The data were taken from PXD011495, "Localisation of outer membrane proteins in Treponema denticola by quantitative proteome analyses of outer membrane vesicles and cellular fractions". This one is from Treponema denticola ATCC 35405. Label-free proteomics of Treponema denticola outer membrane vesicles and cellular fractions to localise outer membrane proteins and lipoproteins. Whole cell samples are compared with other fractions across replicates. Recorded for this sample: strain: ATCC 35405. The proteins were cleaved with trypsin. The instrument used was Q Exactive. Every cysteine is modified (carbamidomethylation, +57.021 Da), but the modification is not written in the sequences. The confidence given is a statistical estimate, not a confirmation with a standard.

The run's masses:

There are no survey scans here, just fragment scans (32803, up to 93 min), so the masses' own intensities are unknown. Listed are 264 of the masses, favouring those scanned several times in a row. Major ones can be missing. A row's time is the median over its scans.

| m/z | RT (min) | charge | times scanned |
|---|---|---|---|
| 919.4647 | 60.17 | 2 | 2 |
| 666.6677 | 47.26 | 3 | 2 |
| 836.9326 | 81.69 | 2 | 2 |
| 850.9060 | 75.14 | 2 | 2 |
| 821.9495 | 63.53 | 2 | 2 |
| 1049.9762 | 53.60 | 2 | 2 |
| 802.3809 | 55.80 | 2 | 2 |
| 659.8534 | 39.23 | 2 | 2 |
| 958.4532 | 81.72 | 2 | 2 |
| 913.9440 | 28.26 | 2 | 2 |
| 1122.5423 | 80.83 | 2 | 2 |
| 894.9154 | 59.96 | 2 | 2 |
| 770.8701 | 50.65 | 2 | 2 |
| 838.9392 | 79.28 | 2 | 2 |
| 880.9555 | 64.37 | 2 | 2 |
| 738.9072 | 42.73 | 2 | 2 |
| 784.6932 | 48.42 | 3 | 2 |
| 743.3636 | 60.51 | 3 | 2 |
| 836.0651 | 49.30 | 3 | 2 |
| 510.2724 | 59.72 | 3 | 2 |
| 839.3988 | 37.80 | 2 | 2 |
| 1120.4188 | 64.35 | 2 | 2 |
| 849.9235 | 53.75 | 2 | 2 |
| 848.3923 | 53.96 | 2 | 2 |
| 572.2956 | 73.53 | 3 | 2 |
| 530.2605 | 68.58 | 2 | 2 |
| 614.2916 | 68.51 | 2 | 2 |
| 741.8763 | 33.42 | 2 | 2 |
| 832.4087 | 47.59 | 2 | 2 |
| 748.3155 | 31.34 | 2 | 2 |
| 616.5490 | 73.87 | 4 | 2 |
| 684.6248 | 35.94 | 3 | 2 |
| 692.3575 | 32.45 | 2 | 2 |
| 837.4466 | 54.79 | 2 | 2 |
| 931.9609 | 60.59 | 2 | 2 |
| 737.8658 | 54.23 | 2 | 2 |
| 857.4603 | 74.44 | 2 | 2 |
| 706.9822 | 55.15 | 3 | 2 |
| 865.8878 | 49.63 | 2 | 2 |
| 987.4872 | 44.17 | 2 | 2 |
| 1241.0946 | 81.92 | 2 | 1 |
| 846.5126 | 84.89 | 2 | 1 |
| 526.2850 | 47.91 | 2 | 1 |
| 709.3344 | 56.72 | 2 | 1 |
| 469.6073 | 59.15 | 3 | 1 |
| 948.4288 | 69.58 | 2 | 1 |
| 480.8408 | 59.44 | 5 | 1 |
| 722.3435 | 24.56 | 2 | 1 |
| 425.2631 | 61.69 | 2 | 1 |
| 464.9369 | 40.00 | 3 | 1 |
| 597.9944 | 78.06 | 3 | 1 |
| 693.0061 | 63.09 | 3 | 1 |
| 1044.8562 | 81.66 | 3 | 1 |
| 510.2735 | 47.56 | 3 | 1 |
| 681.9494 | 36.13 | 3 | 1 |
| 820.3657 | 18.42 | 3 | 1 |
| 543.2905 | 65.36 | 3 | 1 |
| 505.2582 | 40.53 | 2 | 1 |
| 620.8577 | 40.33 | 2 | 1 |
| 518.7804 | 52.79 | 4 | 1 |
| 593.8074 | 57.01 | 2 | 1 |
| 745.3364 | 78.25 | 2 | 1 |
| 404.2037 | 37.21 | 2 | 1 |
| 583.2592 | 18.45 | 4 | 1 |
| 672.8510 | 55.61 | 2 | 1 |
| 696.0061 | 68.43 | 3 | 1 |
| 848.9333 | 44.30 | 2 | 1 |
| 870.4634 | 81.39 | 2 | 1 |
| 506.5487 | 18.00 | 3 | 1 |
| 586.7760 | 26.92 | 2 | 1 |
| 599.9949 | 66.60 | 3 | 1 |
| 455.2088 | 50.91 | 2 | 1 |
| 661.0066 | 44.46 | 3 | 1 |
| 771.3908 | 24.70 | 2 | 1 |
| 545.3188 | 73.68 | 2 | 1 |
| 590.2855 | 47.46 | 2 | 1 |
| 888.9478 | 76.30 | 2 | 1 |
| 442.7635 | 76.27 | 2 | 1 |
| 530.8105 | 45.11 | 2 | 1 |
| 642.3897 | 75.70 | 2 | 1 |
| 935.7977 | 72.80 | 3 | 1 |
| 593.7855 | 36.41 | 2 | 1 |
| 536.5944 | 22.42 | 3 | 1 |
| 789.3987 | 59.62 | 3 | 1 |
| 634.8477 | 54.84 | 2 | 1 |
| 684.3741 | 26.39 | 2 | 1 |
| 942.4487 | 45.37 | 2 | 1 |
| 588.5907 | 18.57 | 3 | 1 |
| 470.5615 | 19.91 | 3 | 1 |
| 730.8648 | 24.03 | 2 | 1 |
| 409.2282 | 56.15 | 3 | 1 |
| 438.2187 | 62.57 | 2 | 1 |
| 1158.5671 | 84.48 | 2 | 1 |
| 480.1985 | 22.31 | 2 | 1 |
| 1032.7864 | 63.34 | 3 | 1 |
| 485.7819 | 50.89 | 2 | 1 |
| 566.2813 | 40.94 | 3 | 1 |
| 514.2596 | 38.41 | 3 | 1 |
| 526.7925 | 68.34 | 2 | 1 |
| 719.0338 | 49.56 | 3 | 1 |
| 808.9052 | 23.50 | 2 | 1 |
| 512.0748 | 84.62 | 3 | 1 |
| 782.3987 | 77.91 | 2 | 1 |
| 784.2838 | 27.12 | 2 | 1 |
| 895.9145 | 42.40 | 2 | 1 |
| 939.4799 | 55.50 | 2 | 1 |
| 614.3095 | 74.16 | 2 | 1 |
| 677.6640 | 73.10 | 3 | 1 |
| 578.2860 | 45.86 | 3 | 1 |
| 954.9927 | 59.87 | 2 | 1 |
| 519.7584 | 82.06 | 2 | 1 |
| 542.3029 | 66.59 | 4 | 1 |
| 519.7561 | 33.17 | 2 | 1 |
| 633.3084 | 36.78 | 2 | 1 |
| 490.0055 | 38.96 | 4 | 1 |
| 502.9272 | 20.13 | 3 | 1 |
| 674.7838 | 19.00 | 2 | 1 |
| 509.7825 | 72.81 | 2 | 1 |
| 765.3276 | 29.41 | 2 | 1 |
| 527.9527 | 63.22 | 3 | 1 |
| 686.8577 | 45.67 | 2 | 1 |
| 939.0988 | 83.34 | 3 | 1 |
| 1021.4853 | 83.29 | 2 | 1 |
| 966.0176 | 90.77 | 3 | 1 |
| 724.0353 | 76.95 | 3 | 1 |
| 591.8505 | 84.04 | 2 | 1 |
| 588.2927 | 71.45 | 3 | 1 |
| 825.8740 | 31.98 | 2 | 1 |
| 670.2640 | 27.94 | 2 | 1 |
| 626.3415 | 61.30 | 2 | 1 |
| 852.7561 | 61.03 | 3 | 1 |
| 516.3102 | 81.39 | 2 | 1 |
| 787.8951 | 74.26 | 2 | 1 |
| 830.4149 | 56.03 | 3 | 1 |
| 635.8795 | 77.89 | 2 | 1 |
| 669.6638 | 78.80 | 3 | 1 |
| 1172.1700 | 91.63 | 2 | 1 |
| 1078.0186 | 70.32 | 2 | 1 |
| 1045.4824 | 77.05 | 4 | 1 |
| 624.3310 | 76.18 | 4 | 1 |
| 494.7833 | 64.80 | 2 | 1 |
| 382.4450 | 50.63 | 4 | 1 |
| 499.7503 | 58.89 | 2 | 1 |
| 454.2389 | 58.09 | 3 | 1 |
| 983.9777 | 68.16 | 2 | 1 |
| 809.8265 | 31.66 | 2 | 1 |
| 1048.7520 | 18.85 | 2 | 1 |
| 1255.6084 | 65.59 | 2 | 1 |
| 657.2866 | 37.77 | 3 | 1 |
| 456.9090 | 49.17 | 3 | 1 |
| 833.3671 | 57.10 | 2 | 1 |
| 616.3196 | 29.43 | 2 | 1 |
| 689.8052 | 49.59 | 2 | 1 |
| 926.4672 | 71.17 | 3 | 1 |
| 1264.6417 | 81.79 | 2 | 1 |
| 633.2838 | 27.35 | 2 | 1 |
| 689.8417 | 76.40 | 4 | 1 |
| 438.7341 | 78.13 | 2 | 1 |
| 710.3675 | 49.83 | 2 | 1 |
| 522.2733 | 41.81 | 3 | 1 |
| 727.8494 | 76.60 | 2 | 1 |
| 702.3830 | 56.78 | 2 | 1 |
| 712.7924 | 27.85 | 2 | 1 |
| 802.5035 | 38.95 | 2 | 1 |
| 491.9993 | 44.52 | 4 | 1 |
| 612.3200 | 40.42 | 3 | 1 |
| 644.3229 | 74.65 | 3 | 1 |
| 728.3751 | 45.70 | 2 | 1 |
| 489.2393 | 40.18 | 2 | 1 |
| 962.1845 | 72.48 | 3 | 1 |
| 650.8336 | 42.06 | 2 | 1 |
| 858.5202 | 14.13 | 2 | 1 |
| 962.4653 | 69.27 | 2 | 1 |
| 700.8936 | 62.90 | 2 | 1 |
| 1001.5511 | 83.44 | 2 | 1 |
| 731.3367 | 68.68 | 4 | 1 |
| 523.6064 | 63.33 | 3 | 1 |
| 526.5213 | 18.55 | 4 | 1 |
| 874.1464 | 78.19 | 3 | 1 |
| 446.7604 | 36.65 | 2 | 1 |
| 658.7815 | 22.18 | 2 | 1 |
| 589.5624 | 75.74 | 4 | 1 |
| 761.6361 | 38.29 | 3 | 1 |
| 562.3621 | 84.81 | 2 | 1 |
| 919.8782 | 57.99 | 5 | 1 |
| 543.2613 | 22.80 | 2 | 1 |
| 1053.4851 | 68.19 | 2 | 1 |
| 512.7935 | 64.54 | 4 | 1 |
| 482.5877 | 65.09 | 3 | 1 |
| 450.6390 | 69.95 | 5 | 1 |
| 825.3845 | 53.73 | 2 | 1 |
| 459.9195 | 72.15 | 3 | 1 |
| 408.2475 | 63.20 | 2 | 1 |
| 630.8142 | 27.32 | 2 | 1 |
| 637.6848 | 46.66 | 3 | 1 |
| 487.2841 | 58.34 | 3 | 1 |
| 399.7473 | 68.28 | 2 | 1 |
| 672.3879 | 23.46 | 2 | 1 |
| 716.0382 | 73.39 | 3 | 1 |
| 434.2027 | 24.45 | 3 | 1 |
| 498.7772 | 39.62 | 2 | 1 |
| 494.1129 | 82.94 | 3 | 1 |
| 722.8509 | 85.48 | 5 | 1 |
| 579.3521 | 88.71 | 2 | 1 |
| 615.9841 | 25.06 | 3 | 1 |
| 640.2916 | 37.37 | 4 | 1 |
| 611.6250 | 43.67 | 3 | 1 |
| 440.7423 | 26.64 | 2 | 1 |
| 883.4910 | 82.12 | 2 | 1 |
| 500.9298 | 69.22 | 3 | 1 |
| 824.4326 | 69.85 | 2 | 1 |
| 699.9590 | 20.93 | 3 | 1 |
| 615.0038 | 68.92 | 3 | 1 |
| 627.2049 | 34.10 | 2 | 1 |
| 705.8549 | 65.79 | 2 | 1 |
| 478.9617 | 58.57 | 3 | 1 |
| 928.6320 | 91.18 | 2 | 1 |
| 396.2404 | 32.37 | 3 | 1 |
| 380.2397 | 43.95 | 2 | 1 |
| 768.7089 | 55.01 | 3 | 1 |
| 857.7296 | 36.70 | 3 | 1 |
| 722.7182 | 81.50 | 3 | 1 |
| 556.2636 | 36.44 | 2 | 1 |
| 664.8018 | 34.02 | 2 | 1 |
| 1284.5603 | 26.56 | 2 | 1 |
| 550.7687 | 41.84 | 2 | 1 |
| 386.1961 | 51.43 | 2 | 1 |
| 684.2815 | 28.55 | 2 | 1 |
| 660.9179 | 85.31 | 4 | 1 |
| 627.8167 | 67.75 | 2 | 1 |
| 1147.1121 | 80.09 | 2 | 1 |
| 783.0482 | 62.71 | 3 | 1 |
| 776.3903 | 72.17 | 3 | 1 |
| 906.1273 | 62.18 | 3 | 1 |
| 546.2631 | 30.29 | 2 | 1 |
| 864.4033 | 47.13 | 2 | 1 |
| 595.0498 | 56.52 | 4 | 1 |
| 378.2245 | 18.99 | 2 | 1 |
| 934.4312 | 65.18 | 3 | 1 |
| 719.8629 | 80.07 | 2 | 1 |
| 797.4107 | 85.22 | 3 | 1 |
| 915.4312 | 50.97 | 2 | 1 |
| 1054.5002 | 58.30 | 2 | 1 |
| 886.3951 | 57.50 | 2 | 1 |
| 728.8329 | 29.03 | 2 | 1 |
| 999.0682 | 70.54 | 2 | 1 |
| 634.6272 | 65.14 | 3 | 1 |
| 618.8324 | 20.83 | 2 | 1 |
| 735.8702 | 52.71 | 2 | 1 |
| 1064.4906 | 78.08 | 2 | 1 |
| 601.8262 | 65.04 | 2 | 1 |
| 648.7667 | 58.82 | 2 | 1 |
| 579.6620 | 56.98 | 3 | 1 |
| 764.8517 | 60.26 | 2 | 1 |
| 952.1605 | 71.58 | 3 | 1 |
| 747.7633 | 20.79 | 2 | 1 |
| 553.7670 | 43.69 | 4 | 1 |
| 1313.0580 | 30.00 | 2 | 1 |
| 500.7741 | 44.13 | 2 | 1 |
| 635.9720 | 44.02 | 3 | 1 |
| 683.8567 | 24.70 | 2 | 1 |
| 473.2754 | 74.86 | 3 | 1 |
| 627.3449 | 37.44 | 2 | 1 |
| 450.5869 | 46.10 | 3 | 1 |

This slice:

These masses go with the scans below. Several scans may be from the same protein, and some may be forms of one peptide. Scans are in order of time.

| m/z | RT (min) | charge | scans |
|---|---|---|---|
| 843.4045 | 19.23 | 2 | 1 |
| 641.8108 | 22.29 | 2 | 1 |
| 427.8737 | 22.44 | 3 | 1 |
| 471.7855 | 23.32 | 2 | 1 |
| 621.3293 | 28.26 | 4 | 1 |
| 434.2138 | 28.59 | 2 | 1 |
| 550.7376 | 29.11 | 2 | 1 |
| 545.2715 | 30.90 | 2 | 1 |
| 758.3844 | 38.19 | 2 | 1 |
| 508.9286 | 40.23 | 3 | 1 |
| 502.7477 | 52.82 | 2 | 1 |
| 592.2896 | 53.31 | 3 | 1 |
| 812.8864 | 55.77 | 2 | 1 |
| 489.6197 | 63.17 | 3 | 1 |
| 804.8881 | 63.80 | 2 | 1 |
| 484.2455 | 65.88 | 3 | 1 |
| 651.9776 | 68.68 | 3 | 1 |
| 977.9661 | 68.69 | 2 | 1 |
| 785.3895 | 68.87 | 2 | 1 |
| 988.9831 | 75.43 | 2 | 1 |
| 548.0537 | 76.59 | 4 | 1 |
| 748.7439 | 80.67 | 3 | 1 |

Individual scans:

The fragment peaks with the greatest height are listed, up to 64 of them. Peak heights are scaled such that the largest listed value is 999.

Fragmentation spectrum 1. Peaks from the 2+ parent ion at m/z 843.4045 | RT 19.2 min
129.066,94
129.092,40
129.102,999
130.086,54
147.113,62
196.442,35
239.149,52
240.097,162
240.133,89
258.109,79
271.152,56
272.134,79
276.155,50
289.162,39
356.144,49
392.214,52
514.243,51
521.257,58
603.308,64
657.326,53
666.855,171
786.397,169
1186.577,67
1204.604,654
Peak annotations: no assignments
Interpretation: no peptide assigned

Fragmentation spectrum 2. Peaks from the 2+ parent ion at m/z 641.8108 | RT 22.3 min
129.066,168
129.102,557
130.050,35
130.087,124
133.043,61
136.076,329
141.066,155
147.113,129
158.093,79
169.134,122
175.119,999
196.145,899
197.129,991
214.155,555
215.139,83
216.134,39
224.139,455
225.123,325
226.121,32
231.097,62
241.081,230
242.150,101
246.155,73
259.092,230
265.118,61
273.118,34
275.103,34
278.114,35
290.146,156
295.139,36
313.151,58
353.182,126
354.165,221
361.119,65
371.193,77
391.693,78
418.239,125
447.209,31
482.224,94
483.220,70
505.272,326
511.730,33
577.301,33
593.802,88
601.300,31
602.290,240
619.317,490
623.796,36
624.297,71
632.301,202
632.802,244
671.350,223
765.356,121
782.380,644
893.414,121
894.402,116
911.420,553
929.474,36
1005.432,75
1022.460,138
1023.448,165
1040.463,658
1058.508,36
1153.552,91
Peak annotations: 175.12 [y(1)], 290.15 [y(2)], 418.24 [y(3)], 505.27 [y(4)], 619.32 [y(5)], 782.38 [y(6)], 391.69 [y(6)^2+], 911.42 [y(7)], 1040.46 [y(8)], 1153.55 [y(9)], 242.15 [b(2)], 371.19 [b(3)], 158.09 [y(1)-NH3], 273.12 [y(2)-NH3], 601.30 [y(5)-H2O], 602.29 [y(5)-NH3], 765.36 [y(6)-NH3], 893.41 [y(7)-H2O], 894.40 [y(7)-NH3], 447.21 [y(7)-H2O^2+], 1022.46 [y(8)-H2O], 511.73 [y(8)-H2O^2+], 224.14 [b(2)-H2O], 225.12 [b(2)-NH3], 353.18 [b(3)-H2O], 354.17 [b(3)-NH3], 482.22 [b(4)-H2O], 214.16 [a(2)], 632.30 [parent-H2O^2+], 216.13 [int(SK)], 231.10 [int(EE-CO)], 241.08 [int(EE-H2O)], 259.09 [int(EE)], 278.11 [int(YN)], 136.08 [imm Y], 632.80 [parent-H2O^2+ isotope]
Interpretation: QLEEYNSKDR as its M+1 isotope (0.99)
Protein: Aspartyl/glutamyl-tRNA(Asn/Gln) amidotransferase subunit B (gatB, P61348)

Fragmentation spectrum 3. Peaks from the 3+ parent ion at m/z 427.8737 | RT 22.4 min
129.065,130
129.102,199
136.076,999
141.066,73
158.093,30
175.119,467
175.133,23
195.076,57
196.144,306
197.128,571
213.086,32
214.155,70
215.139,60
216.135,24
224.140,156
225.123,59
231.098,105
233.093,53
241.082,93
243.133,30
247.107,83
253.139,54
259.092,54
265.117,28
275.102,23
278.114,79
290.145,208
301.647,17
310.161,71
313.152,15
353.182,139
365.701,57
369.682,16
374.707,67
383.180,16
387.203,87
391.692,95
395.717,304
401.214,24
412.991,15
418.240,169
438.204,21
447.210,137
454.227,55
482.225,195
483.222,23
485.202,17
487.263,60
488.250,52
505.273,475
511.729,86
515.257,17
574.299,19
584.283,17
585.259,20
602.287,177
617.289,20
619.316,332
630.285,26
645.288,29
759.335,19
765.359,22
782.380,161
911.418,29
Peak annotations: 175.12 [y(1)], 290.15 [y(2)], 418.24 [y(3)], 505.27 [y(4)], 253.14 [y(4)^2+], 619.32 [y(5)], 310.16 [y(5)^2+], 782.38 [y(6)], 391.69 [y(6)^2+], 911.42 [y(7)], 158.09 [y(1)-NH3], 401.21 [y(3)-NH3], 487.26 [y(4)-H2O], 488.25 [y(4)-NH3], 602.29 [y(5)-NH3], 301.65 [y(5)-NH3^2+], 765.36 [y(6)-NH3], 383.18 [y(6)-NH3^2+], 447.21 [y(7)-H2O^2+], 511.73 [y(8)-H2O^2+], 224.14 [b(2)-H2O], 225.12 [b(2)-NH3], 353.18 [b(3)-H2O], 482.23 [b(4)-H2O], 645.29 [b(5)-H2O], 759.34 [b(6)-H2O], 214.16 [a(2)], 215.14 [int(LE-CO)], 216.14 [int(SK)], 231.10 [int(EE-CO)], 241.08 [int(EE-H2O)], 243.13 [int(LE)], 259.09 [int(EE)], 278.11 [int(YN)], 136.08 [imm Y]
Interpretation: QLEEYNSKDR (0.99)
Protein: Aspartyl/glutamyl-tRNA(Asn/Gln) amidotransferase subunit B (gatB, P61348)

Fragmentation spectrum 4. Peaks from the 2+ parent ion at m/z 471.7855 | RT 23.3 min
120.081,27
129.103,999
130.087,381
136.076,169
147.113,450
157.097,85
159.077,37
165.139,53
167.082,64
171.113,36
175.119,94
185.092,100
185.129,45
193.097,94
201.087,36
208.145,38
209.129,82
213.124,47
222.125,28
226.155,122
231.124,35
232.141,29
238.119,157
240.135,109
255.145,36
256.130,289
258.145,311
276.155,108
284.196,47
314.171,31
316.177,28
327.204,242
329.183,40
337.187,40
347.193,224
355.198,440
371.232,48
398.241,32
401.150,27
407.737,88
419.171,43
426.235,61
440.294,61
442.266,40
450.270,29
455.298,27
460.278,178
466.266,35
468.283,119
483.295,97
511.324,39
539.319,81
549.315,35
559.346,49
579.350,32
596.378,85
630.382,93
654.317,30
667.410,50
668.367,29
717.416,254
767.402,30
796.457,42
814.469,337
Peak annotations: 147.11 [y(1)], 276.16 [y(2)], 347.19 [y(3)], 460.28 [y(4)], 559.35 [y(5)], 630.38 [y(6)], 717.42 [y(7)], 814.47 [y(8)], 407.74 [y(8)^2+], 226.16 [b(2)], 483.30 [b(5)], 596.38 [b(6)], 667.41 [b(7)], 796.46 [b(8)], 129.10 [y(1)-H2O], 130.09 [y(1)-NH3], 258.15 [y(2)-H2O], 329.18 [y(3)-H2O], 442.27 [y(4)-H2O], 208.15 [b(2)-H2O], 209.13 [b(2)-NH3], 466.27 [b(5)-NH3], 579.35 [b(6)-NH3], 455.30 [a(5)], 157.10 [int(PS-CO)], 159.08 [int(SA)], 167.08 [int(PS-H2O)], 171.11 [int(AV)], 185.09 [int(PS)], 185.13 [int(IA)], 201.09 [int(AE)], 238.12 [int(PSA-H2O)], 256.13 [int(PSA)], 284.20 [int(AVI)], 314.17 [int(IAE)], 355.20 [int(PSAV)], 371.23 [int(SAVI)], 468.28 [int(PSAVI)], 539.32 [int(PSAVIA)]
Interpretation: KPSAVIAEK (0.99)
Protein: Aspartyl/glutamyl-tRNA(Asn/Gln) amidotransferase subunit B (gatB, P61348)

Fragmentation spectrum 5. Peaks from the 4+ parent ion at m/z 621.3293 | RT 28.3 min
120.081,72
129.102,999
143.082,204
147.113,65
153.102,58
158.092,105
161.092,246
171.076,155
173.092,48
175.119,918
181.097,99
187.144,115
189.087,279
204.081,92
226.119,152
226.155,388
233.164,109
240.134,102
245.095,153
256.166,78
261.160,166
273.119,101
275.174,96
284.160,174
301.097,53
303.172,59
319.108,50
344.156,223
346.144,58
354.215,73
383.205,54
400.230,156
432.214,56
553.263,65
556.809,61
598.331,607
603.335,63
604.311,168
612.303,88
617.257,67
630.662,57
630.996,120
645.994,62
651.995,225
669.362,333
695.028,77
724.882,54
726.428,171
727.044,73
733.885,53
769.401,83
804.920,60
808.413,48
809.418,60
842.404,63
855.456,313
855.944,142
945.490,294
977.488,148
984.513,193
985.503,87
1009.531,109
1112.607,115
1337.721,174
Peak annotations: no assignments
Interpretation: no peptide assigned

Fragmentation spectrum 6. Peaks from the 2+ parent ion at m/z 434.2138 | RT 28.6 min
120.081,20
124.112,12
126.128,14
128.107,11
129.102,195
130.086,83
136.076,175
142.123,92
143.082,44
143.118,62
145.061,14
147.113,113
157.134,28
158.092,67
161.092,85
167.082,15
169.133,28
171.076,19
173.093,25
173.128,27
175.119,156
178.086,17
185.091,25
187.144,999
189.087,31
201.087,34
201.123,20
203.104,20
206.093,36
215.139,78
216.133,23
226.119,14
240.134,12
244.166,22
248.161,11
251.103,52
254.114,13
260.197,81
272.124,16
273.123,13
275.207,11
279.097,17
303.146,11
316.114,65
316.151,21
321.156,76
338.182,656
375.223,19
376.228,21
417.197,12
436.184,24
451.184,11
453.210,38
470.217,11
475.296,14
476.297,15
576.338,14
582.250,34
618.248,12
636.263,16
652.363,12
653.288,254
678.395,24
Peak annotations: 175.12 [y(1)], 338.18 [y(2)], 453.21 [y(3)], 582.25 [y(4)], 653.29 [y(5)], 215.14 [b(2)], 158.09 [y(1)-NH3], 321.16 [y(2)-NH3], 436.18 [y(3)-NH3], 636.26 [y(5)-NH3], 187.14 [a(2)], 173.09 [int(AE-CO)], 201.09 [int(AE)], 251.10 [int(DY-CO)], 279.10 [int(DY)], 316.11 [int(AED)], 136.08 [imm Y]
Interpretation: TIAEDYR (0.99)
Protein: Aspartyl/glutamyl-tRNA(Asn/Gln) amidotransferase subunit B (gatB, P61348)

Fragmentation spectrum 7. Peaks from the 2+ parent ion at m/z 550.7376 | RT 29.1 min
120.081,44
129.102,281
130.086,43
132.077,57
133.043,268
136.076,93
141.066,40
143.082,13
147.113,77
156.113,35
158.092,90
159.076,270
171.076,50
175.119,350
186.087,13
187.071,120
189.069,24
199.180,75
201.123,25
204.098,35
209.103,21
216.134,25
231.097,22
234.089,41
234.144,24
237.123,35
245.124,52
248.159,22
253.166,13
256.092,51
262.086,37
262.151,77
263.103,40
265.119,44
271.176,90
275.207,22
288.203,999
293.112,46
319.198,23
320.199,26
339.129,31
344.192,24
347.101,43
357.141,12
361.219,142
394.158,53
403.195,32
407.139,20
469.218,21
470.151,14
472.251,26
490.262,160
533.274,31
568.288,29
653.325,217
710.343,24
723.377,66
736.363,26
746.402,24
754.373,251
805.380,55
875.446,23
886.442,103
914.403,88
Peak annotations: 175.12 [y(1)], 262.15 [y(2)], 361.22 [y(3)], 490.26 [y(4)], 653.33 [y(5)], 754.37 [y(6)], 914.40 [y(7)], 187.07 [b(2)], 347.10 [b(3)], 158.09 [y(1)-NH3], 245.12 [y(2)-NH3], 344.19 [y(3)-NH3], 472.25 [y(4)-H2O], 237.12 [y(4)-NH3^2+], 736.36 [y(6)-H2O], 159.08 [a(2)], 394.16 [int(TYE)], 133.04 [imm C(cam)], 136.08 [imm Y]
Interpretation: DACTYEVSR (0.99)
Protein: Aspartyl/glutamyl-tRNA(Asn/Gln) amidotransferase subunit B (gatB, P61348)

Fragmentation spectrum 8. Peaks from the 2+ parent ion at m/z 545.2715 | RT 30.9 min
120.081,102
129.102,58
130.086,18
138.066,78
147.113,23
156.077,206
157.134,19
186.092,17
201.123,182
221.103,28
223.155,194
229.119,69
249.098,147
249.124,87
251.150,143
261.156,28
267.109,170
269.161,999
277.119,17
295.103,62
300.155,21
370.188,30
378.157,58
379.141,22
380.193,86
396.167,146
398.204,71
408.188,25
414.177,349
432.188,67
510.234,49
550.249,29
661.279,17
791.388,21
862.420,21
Peak annotations: no assignments
Interpretation: no reliable match

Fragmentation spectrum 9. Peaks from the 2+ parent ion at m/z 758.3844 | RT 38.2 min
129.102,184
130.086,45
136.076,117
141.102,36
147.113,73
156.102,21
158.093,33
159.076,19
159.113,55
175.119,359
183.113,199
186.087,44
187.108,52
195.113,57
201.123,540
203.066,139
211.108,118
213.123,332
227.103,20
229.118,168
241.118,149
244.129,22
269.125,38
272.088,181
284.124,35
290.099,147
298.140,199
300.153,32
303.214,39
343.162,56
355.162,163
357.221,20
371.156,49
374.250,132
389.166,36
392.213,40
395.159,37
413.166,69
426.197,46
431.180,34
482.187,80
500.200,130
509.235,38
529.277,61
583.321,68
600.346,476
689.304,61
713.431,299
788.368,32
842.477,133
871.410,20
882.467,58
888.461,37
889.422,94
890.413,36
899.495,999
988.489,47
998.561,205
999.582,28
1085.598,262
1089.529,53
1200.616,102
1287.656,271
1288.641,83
Peak annotations: 175.12 [y(1)], 303.21 [y(2)], 374.25 [y(3)], 600.35 [y(5)], 713.43 [y(6)], 842.48 [y(7)], 899.50 [y(8)], 998.56 [y(9)], 1085.60 [y(10)], 1200.62 [y(11)], 1287.66 [y(12)], 229.12 [b(2)], 431.18 [b(4)], 158.09 [y(1)-NH3], 357.22 [y(3)-NH3], 583.32 [y(5)-NH3], 882.47 [y(8)-NH3], 211.11 [b(2)-H2O], 298.14 [b(3)-H2O], 413.17 [b(4)-H2O], 500.20 [b(5)-H2O], 201.12 [a(2)], 159.11 [int(VS-CO)], 187.11 [int(VS)], 203.07 [int(SD)], 227.10 [int(PE)], 244.13 [int(SVG)], 272.09 [int(SDS-H2O)], 290.10 [int(SDS)], 300.15 [int(GEL)], 389.17 [int(VSDS)]
Interpretation: EVSDSVGELPEAKR (0.99)
Protein: Aspartyl/glutamyl-tRNA(Asn/Gln) amidotransferase subunit B (gatB, P61348)

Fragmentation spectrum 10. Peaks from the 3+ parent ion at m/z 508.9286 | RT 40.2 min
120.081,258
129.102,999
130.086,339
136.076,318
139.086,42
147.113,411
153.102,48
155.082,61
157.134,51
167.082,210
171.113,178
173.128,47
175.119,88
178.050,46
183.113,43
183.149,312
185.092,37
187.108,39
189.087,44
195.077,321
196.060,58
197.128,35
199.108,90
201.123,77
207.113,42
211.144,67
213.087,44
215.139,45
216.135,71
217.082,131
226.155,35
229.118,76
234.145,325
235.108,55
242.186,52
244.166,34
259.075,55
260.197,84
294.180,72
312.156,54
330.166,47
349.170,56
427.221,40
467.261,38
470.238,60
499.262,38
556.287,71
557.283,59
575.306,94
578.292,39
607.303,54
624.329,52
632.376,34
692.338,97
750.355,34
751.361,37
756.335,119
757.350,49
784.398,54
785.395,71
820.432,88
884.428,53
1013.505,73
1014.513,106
Peak annotations: 147.11 [y(1)], 294.18 [y(2)], 756.34 [y(6)], 884.43 [y(7)], 499.26 [y(8)^2+], 607.30 [y(10)^2+], 199.11 [b(2)], 129.10 [y(1)-H2O], 130.09 [y(1)-NH3], 578.29 [y(5)-CH4SO], 692.34 [y(6)-CH4SO], 820.43 [y(7)-CH4SO], 467.26 [y(8)-CH4SO^2+], 1013.51 [b(9)-NH3], 171.11 [a(2)], 312.16 [int(ISE-H2O)], 330.17 [int(ISE)], 427.22 [int(PISE)], 120.08 [imm F]
Interpretation: TPISEIKNM[Oxidation]NSFK (0.99)
Protein: Aspartyl/glutamyl-tRNA(Asn/Gln) amidotransferase subunit B (gatB, P61348)

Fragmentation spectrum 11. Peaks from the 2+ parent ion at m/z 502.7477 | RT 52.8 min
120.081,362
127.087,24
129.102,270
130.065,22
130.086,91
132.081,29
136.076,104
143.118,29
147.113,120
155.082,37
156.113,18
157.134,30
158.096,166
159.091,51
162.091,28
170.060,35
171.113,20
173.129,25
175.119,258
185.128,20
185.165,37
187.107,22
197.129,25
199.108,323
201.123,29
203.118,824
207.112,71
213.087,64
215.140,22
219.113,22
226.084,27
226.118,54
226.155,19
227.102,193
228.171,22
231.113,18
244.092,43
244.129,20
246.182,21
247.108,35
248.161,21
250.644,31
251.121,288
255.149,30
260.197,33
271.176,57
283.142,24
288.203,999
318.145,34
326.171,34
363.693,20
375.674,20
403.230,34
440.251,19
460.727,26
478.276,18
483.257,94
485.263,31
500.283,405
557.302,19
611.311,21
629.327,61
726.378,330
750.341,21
Peak annotations: 175.12 [y(1)], 288.20 [y(2)], 403.23 [y(3)], 500.28 [y(4)], 250.64 [y(4)^2+], 629.33 [y(5)], 726.38 [y(6)], 363.69 [y(6)^2+], 271.18 [y(2)-NH3], 483.26 [y(4)-NH3], 611.31 [y(5)-H2O], 251.12 [a(2)], 199.11 [int(PE-CO)], 213.09 [int(PD)], 227.10 [int(PE)], 326.17 [int(PDL)], 120.08 [imm F]
Interpretation: FMPEPDLR (0.99)
Protein: Aspartyl/glutamyl-tRNA(Asn/Gln) amidotransferase subunit B (gatB, P61348)

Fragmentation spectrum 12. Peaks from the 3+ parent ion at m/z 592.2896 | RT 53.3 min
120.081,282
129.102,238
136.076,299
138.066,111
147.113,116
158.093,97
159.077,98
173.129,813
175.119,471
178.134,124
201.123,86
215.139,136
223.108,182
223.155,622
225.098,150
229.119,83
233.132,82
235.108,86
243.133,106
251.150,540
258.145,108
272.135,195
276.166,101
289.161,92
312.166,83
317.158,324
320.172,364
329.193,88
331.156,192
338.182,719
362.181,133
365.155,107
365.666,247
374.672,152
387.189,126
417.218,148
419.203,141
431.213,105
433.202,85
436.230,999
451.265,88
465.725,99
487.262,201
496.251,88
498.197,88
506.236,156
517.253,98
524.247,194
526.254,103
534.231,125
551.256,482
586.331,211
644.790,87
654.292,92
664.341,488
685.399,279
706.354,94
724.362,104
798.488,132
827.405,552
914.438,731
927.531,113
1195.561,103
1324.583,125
Peak annotations: 175.12 [y(1)], 289.16 [y(2)], 436.23 [y(3)], 551.26 [y(4)], 664.34 [y(5)], 827.41 [y(6)], 914.44 [y(7)], 526.25 [y(8)^2+], 1324.58 [y(11)], 201.12 [b(2)], 338.18 [b(3)], 451.27 [b(4)], 724.36 [b(7)], 431.21 [b(8)^2+], 158.09 [y(1)-NH3], 272.14 [y(2)-NH3], 419.20 [y(3)-NH3], 534.23 [y(4)-NH3], 654.29 [y(11)-NH3^2+], 320.17 [b(3)-H2O], 706.35 [b(7)-H2O], 465.73 [b(9)-H2O^2+], 173.13 [a(2)], 215.14 [int(IE-CO)], 223.16 [int(LH-CO)], 225.10 [int(SH)], 229.12 [int(ID)], 243.13 [int(IE)], 251.15 [int(LH)], 387.19 [int(IEGS)], 120.08 [imm F], 136.08 [imm Y]
Interpretation: SLHIEGSHSYIDFNR (0.99)
Protein: Aspartyl/glutamyl-tRNA(Asn/Gln) amidotransferase subunit B (gatB, P61348)

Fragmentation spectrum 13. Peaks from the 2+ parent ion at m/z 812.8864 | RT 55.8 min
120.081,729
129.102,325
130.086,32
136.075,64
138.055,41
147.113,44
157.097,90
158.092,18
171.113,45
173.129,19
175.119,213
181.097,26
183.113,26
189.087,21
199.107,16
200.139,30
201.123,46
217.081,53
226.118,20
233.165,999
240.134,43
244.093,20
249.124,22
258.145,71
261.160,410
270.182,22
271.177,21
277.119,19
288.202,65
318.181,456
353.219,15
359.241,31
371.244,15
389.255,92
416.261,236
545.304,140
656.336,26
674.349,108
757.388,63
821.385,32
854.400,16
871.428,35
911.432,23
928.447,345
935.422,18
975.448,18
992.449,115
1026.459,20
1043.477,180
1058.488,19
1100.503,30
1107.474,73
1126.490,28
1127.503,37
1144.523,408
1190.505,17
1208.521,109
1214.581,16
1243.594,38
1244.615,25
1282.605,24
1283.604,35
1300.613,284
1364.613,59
Peak annotations: 175.12 [y(1)], 288.20 [y(2)], 359.24 [y(3)], 416.26 [y(4)], 545.30 [y(5)], 674.35 [y(6)], 821.39 [y(7)], 935.42 [y(8)], 992.45 [y(9)], 1107.47 [y(10)], 1208.52 [y(11)], 1364.61 [y(13)], 261.16 [b(2)], 318.18 [b(3)], 158.09 [y(1)-NH3], 271.18 [y(2)-NH3], 656.34 [y(6)-H2O], 757.39 [y(7)-CH4SO], 871.43 [y(8)-CH4SO], 928.45 [y(9)-CH4SO], 1043.48 [y(10)-CH4SO], 1144.52 [y(11)-CH4SO], 1190.51 [y(11)-H2O], 1243.59 [y(12)-CH4SO], 1300.61 [y(13)-CH4SO], 233.17 [a(2)], 129.10 [int(GV-CO)], 157.10 [int(GV)], 171.11 [int(IG)], 173.13 [int(VT-CO)], 183.11 [int(VT-H2O)], 189.09 [int(TD-CO)], 201.12 [int(VT)], 217.08 [int(TD)], 240.13 [int(GVT-H2O)], 258.15 [int(GVT)], 270.18 [int(IGV)], 120.08 [imm F]
Interpretation: FIGVTDGNM[Oxidation]EEGALR (0.99)
Protein: Aspartyl/glutamyl-tRNA(Asn/Gln) amidotransferase subunit B (gatB, P61348)

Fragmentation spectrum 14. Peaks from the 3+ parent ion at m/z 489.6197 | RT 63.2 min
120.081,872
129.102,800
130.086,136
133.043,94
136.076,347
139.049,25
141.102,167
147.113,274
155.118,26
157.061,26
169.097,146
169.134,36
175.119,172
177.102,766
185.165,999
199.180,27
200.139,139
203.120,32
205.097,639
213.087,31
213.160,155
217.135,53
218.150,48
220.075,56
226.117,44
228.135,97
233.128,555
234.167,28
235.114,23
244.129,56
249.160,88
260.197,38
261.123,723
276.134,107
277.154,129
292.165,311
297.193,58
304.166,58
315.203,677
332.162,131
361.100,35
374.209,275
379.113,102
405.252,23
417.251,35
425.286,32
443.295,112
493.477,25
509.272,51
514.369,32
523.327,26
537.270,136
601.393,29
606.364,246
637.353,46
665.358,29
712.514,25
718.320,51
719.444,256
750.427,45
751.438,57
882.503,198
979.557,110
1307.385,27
Peak annotations: 147.11 [y(1)], 218.15 [y(2)], 315.20 [y(3)], 443.30 [y(4)], 606.36 [y(5)], 719.44 [y(6)], 882.50 [y(7)], 979.56 [y(8)], 213.16 [b(2)], 417.25 [b(4)], 129.10 [y(1)-H2O], 130.09 [y(1)-NH3], 200.14 [y(2)-H2O], 297.19 [y(3)-H2O], 425.29 [y(4)-H2O], 185.17 [a(2)], 276.13 [int(GFA)], 304.17 [int(VGF)], 332.16 [int(APY)], 374.21 [int(PYI)], 405.25 [int(IYK)], 537.27 [int(PYIY)], 120.08 [imm F], 136.08 [imm Y]
Interpretation: LVGFAPYIYKPAK (0.99)
Protein: Permease domain protein (TDE_1515, Q73MJ3)

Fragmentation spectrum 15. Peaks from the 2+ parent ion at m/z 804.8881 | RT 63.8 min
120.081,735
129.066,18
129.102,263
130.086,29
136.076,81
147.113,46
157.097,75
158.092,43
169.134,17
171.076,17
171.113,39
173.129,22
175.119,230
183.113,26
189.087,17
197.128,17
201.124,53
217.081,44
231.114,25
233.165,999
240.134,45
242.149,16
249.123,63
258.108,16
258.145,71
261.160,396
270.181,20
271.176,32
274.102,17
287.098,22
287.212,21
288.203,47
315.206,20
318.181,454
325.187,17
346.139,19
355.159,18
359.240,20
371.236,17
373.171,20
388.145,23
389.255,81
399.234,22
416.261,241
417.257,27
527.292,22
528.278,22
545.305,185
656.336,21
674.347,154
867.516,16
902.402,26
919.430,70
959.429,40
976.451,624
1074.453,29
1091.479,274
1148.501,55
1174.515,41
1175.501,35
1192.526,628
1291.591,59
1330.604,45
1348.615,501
Against scan 13, the neutral mass is about 16.00 Da lighter. Recurring here: that scan's b(2), b(3), y(1), y(2), y(3), y(4), y(5) and y(6). Shifted by that mass: that scan's y(8) to 919.43, y(9) to 976.45, y(10) to 1091.48, y(11) to 1192.53, y(13) to 1348.62.
Peak annotations: 175.12 [y(1)], 288.20 [y(2)], 359.24 [y(3)], 416.26 [y(4)], 545.31 [y(5)], 674.35 [y(6)], 919.43 [y(8)], 976.45 [y(9)], 1091.48 [y(10)], 1192.53 [y(11)], 1291.59 [y(12)], 1348.62 [y(13)], 261.16 [b(2)], 318.18 [b(3)], 158.09 [y(1)-NH3], 271.18 [y(2)-NH3], 527.29 [y(5)-H2O], 528.28 [y(5)-NH3], 656.34 [y(6)-H2O], 902.40 [y(8)-NH3], 959.43 [y(9)-NH3], 1074.45 [y(10)-NH3], 1174.52 [y(11)-H2O], 1330.60 [y(13)-H2O], 399.23 [b(4)-H2O], 1175.50 [b(11)-H2O], 233.17 [a(2)], 129.07 [int(GA)], 129.10 [int(GV-CO)], 157.10 [int(GV)], 171.11 [int(IG)], 173.13 [int(VT-CO)], 183.11 [int(VT-H2O)], 189.09 [int(TD-CO)], 201.12 [int(VT)], 217.08 [int(TD)], 240.13 [int(GVT-H2O)], 242.15 [int(GAL)], 258.11 [int(EGA)], 258.15 [int(GVT)], 270.18 [int(IGV)], 274.10 [int(TDG)], 287.10 [int(DGN)], 373.17 [int(GVTD)], 388.15 [int(TDGN)], 120.08 [imm F]
Interpretation: FIGVTDGNMEEGALR (0.99)
Protein: Aspartyl/glutamyl-tRNA(Asn/Gln) amidotransferase subunit B (gatB, P61348)

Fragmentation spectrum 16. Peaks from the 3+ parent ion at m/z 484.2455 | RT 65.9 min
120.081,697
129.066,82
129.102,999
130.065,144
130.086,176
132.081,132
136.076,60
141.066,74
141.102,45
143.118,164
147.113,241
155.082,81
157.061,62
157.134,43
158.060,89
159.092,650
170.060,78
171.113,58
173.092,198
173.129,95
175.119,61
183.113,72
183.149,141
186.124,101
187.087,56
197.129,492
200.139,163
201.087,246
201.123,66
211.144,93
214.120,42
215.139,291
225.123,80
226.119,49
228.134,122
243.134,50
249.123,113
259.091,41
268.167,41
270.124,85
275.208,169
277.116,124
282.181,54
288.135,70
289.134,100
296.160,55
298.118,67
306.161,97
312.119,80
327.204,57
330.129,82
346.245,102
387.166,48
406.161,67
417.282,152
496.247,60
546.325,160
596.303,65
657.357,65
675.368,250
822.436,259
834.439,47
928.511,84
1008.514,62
Peak annotations: 147.11 [y(1)], 275.21 [y(2)], 346.25 [y(3)], 417.28 [y(4)], 546.33 [y(5)], 675.37 [y(6)], 822.44 [y(7)], 1008.51 [y(8)], 243.13 [b(2)], 129.10 [y(1)-H2O], 130.09 [y(1)-NH3], 657.36 [y(6)-H2O], 496.25 [y(8)-NH3^2+], 225.12 [b(2)-H2O], 296.16 [b(3)-H2O], 215.14 [a(2)], 312.12 [int(EEA-H2O)], 330.13 [int(EEA)], 387.17 [int(AEW)], 406.16 [int(FEE)], 120.08 [imm F], 159.09 [imm W]
Interpretation: ELAEWFEEAAKK (0.99)
Protein: Aspartyl/glutamyl-tRNA(Asn/Gln) amidotransferase subunit B (gatB, P61348)

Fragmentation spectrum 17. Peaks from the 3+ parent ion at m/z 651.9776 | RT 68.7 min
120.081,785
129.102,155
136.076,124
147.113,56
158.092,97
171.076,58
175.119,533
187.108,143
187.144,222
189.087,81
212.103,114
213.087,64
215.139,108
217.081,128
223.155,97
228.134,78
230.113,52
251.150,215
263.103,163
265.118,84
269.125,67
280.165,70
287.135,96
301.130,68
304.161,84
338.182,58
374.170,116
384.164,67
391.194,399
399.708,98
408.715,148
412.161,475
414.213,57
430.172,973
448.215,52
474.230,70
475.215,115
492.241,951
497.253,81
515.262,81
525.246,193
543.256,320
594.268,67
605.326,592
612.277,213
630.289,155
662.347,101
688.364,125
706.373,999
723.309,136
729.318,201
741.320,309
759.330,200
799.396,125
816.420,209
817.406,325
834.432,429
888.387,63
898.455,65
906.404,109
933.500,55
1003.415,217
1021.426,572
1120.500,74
Peak annotations: 175.12 [y(1)], 304.16 [y(2)], 391.19 [y(3)], 492.24 [y(4)], 605.33 [y(5)], 706.37 [y(6)], 834.43 [y(7)], 933.50 [y(8)], 430.17 [b(3)], 543.26 [b(4)], 630.29 [b(5)], 759.33 [b(6)], 906.40 [b(7)], 1021.43 [b(8)], 1120.50 [b(9)], 158.09 [y(1)-NH3], 287.14 [y(2)-NH3], 374.17 [y(3)-NH3], 474.23 [y(4)-H2O], 475.22 [y(4)-NH3], 688.36 [y(6)-H2O], 816.42 [y(7)-H2O], 817.41 [y(7)-NH3], 408.72 [y(7)-H2O^2+], 412.16 [b(3)-H2O], 525.25 [b(4)-H2O], 612.28 [b(5)-H2O], 741.32 [b(6)-H2O], 888.39 [b(7)-H2O], 1003.42 [b(8)-H2O], 265.12 [a(2)], 515.26 [a(4)], 171.08 [int(TS-H2O)], 187.14 [int(TL-CO)], 189.09 [int(TS)], 212.10 [int(QT-H2O)], 215.14 [int(TL)], 217.08 [int(SE)], 223.16 [int(HL-CO)], 228.13 [int(VQ)], 230.11 [int(QT)], 251.15 [int(HL)], 263.10 [int(FD)], 301.13 [int(YH)], 338.18 [int(HLS)], 414.21 [int(YHL)], 120.08 [imm F], 136.08 [imm Y]
Interpretation: EYHLSEFDVQTLTSER (0.99)
Protein: Aspartyl/glutamyl-tRNA(Asn/Gln) amidotransferase subunit B (gatB, P61348)

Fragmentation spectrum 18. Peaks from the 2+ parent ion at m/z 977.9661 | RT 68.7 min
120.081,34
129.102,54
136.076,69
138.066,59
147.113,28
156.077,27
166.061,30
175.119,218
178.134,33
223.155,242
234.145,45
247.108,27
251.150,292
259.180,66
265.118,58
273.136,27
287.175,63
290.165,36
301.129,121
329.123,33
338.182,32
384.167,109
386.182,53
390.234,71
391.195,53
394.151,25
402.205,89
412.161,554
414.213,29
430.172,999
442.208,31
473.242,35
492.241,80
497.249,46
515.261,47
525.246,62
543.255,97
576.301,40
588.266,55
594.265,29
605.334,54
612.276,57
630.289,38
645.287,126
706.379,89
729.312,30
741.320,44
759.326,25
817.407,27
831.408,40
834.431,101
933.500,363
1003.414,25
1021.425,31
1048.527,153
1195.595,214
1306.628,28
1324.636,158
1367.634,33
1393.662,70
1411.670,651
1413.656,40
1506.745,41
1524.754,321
Peak annotations: 175.12 [y(1)], 391.20 [y(3)], 492.24 [y(4)], 706.38 [y(6)], 834.43 [y(7)], 933.50 [y(8)], 1048.53 [y(9)], 1195.60 [y(10)], 1324.64 [y(11)], 1411.67 [y(12)], 1524.75 [y(13)], 831.41 [y(14)^2+], 430.17 [b(3)], 543.26 [b(4)], 630.29 [b(5)], 759.33 [b(6)], 1021.43 [b(8)], 817.41 [y(7)-NH3], 1306.63 [y(11)-H2O], 1393.66 [y(12)-H2O], 1506.75 [y(13)-H2O], 412.16 [b(3)-H2O], 525.25 [b(4)-H2O], 612.28 [b(5)-H2O], 741.32 [b(6)-H2O], 1003.41 [b(8)-H2O], 265.12 [a(2)], 515.26 [a(4)], 223.16 [int(HL-CO)], 251.15 [int(HL)], 273.14 [int(YH-CO)], 301.13 [int(YH)], 338.18 [int(HLS)], 414.21 [int(YHL)], 120.08 [imm F], 136.08 [imm Y]
Interpretation: EYHLSEFDVQTLTSER as its M+1 isotope (0.99)
Protein: Aspartyl/glutamyl-tRNA(Asn/Gln) amidotransferase subunit B (gatB, P61348)

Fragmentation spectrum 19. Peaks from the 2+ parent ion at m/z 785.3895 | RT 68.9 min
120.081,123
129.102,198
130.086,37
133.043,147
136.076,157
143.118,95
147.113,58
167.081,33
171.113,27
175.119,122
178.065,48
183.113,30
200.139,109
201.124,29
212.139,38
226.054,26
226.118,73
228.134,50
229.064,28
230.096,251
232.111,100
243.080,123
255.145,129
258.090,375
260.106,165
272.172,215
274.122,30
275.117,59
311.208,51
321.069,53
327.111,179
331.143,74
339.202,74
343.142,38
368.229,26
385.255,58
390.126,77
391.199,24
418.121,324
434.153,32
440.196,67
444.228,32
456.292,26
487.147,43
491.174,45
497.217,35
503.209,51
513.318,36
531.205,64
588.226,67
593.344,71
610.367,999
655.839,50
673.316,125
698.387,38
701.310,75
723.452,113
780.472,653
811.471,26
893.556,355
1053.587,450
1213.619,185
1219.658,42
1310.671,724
Peak annotations: 175.12 [y(1)], 272.17 [y(2)], 385.26 [y(3)], 456.29 [y(4)], 513.32 [y(5)], 610.37 [y(6)], 723.45 [y(7)], 780.47 [y(8)], 893.56 [y(9)], 1053.59 [y(10)], 1213.62 [y(11)], 1310.67 [y(12)], 655.84 [y(12)^2+], 260.11 [b(2)], 255.15 [y(2)-NH3], 368.23 [y(3)-NH3], 593.34 [y(6)-NH3], 232.11 [a(2)], 143.12 [int(LG-CO)], 171.11 [int(LG)], 226.12 [int(PGA)], 230.10 [int(CP-CO)], 258.09 [int(CP)], 274.12 [int(CL)], 321.07 [int(CC)], 331.14 [int(CLG)], 339.20 [int(LPGA)], 418.12 [int(CPC)], 434.15 [int(CCL)], 444.23 [int(CLGL)], 491.17 [int(CCLG)], 531.21 [int(PCCL)], 588.23 [int(PCCLG)], 701.31 [int(PCCLGL)], 133.04 [imm C(cam)]
Interpretation: VCPCCLGLPGALPR (0.99)
Protein: Aspartyl/glutamyl-tRNA(Asn/Gln) amidotransferase subunit B (gatB, P61348)

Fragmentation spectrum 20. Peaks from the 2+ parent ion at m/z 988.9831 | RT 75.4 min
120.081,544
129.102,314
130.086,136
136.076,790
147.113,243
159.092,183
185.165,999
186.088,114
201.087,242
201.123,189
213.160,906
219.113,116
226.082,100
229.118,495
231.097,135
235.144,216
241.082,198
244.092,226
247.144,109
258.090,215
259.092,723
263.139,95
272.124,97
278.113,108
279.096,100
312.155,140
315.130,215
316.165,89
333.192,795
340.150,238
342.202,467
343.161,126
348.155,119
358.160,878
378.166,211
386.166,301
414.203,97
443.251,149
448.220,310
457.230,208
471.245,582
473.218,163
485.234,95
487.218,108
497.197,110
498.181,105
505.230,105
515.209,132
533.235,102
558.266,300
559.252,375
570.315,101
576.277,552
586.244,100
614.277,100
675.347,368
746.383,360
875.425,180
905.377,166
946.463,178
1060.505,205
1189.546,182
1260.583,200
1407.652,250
Peak annotations: 147.11 [y(1)], 333.19 [y(2)], 448.22 [y(3)], 576.28 [y(4)], 675.35 [y(5)], 746.38 [y(6)], 875.43 [y(7)], 946.46 [y(8)], 1060.51 [y(9)], 1189.55 [y(10)], 1260.58 [y(11)], 1407.65 [y(12)], 213.16 [b(2)], 342.20 [b(3)], 471.25 [b(4)], 570.32 [b(5)], 129.10 [y(1)-H2O], 130.09 [y(1)-NH3], 316.17 [y(2)-NH3], 558.27 [y(4)-H2O], 559.25 [y(4)-NH3], 185.17 [a(2)], 443.25 [a(4)], 186.09 [int(NA)], 201.09 [int(AE)], 201.12 [int(VE-CO)], 219.11 [int(FA)], 226.08 [int(EN-H2O)], 229.12 [int(VE)], 231.10 [int(EE-CO)], 241.08 [int(EE-H2O)], 244.09 [int(EN)], 247.14 [int(VF)], 259.09 [int(EE)], 272.12 [int(AEA)], 315.13 [int(AEN)], 340.15 [int(VEE-H2O)], 343.16 [int(VQD)], 348.16 [int(FAE)], 358.16 [int(VEE)], 386.17 [int(AENA)], 457.23 [int(VEEV)], 505.23 [int(EEVF)], 120.08 [imm F], 159.09 [imm W]
Interpretation: IVEEVFAENAEAVQDWK (0.99)
Protein: Aspartyl/glutamyl-tRNA(Asn/Gln) amidotransferase subunit B (gatB, P61348)

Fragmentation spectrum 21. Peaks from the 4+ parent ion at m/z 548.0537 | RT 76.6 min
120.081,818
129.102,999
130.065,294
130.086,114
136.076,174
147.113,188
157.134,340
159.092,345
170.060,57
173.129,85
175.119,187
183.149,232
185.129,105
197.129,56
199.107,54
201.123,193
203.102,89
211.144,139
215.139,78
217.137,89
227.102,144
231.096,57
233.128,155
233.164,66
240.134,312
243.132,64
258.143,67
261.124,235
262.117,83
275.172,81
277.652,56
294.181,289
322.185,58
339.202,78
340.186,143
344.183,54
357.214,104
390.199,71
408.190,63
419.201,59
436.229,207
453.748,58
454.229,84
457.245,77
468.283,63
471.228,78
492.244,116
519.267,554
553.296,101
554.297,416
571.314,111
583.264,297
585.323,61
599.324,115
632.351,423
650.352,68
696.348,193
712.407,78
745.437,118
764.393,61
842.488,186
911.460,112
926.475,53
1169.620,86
Peak annotations: no assignments
Interpretation: no reliable match

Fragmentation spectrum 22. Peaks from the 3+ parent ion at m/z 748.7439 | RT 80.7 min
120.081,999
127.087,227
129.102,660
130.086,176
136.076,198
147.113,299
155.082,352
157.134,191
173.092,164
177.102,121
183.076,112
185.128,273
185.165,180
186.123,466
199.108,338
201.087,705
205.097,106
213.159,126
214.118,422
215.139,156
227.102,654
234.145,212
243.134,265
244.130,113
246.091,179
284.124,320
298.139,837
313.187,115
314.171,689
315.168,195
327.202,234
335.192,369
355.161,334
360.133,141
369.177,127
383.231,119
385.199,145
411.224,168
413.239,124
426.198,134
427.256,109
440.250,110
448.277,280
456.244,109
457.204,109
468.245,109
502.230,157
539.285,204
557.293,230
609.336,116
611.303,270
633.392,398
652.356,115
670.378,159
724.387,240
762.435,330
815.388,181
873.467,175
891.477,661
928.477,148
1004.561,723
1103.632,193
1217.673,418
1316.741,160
Peak annotations: 147.11 [y(1)], 234.15 [y(2)], 335.19 [y(3)], 448.28 [y(4)], 633.39 [y(6)], 762.44 [y(7)], 891.48 [y(8)], 1004.56 [y(9)], 1103.63 [y(10)], 1217.67 [y(11)], 609.34 [y(11)^2+], 1316.74 [y(12)], 205.10 [b(2)], 502.23 [b(5)], 815.39 [b(8)], 928.48 [b(9)], 129.10 [y(1)-H2O], 130.09 [y(1)-NH3], 873.47 [y(8)-H2O], 177.10 [a(2)], 284.12 [int(GPE)], 298.14 [int(PEA)], 313.19 [int(VNV)], 314.17 [int(EAI)], 315.17 [int(EGK)], 327.20 [int(LVN)], 355.16 [int(GPEA)], 411.22 [int(PEAI)], 413.24 [int(AELV)], 427.26 [int(IAEL)], 456.24 [int(ELVN)], 611.30 [int(PEAIAE)], 120.08 [imm F]
Interpretation: FGPEAIAELVNVIEEGKITSK (0.99)
Protein: Aspartyl/glutamyl-tRNA(Asn/Gln) amidotransferase subunit B (gatB, P61348)

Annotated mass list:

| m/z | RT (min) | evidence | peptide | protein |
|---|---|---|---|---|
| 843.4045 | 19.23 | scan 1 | unlabelled | - |
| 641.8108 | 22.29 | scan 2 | QLEEYNSKDR as its M+1 isotope | gatB |
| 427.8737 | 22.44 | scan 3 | QLEEYNSKDR | gatB |
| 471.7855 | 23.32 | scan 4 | KPSAVIAEK | gatB |
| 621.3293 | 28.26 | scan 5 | unlabelled | - |
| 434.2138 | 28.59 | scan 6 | TIAEDYR | gatB |
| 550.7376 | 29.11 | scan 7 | DACTYEVSR | gatB |
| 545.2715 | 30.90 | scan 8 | unlabelled | - |
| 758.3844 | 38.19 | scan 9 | EVSDSVGELPEAKR | gatB |
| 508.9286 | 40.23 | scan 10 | TPISEIKNM[Oxidation]NSFK | gatB |
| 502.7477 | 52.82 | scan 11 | FMPEPDLR | gatB |
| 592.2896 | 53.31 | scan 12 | SLHIEGSHSYIDFNR | gatB |
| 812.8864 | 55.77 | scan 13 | FIGVTDGNM[Oxidation]EEGALR | gatB |
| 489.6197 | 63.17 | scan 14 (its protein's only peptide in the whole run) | LVGFAPYIYKPAK | Permease domain protein (Q73MJ3) (rests on one peptide) |
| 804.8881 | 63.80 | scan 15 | FIGVTDGNMEEGALR | gatB |
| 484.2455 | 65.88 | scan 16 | ELAEWFEEAAKK | gatB |
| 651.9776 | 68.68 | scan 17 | EYHLSEFDVQTLTSER | gatB |
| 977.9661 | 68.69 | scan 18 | EYHLSEFDVQTLTSER as its M+1 isotope | gatB |
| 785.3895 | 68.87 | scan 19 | VCPCCLGLPGALPR | gatB |
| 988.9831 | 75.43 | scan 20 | IVEEVFAENAEAVQDWK | gatB |
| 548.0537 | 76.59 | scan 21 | unlabelled | - |
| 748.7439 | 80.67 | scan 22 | FGPEAIAELVNVIEEGKITSK | gatB |

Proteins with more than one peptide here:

- Scans 2, 3, 4, 6, 7, 9, 10, 11, 12, 13, 15, 16, 17, 18, 19, 20 and 22: 14 peptides of Aspartyl/glutamyl-tRNA(Asn/Gln) amidotransferase subunit B (gatB, P61348). These scans cover residues 43-56, 141-155, 188-202, 220-232, 236-254, 281-295, 306-319, 325-352, 383-403, 418-426 and 440-456 of its 493 residues.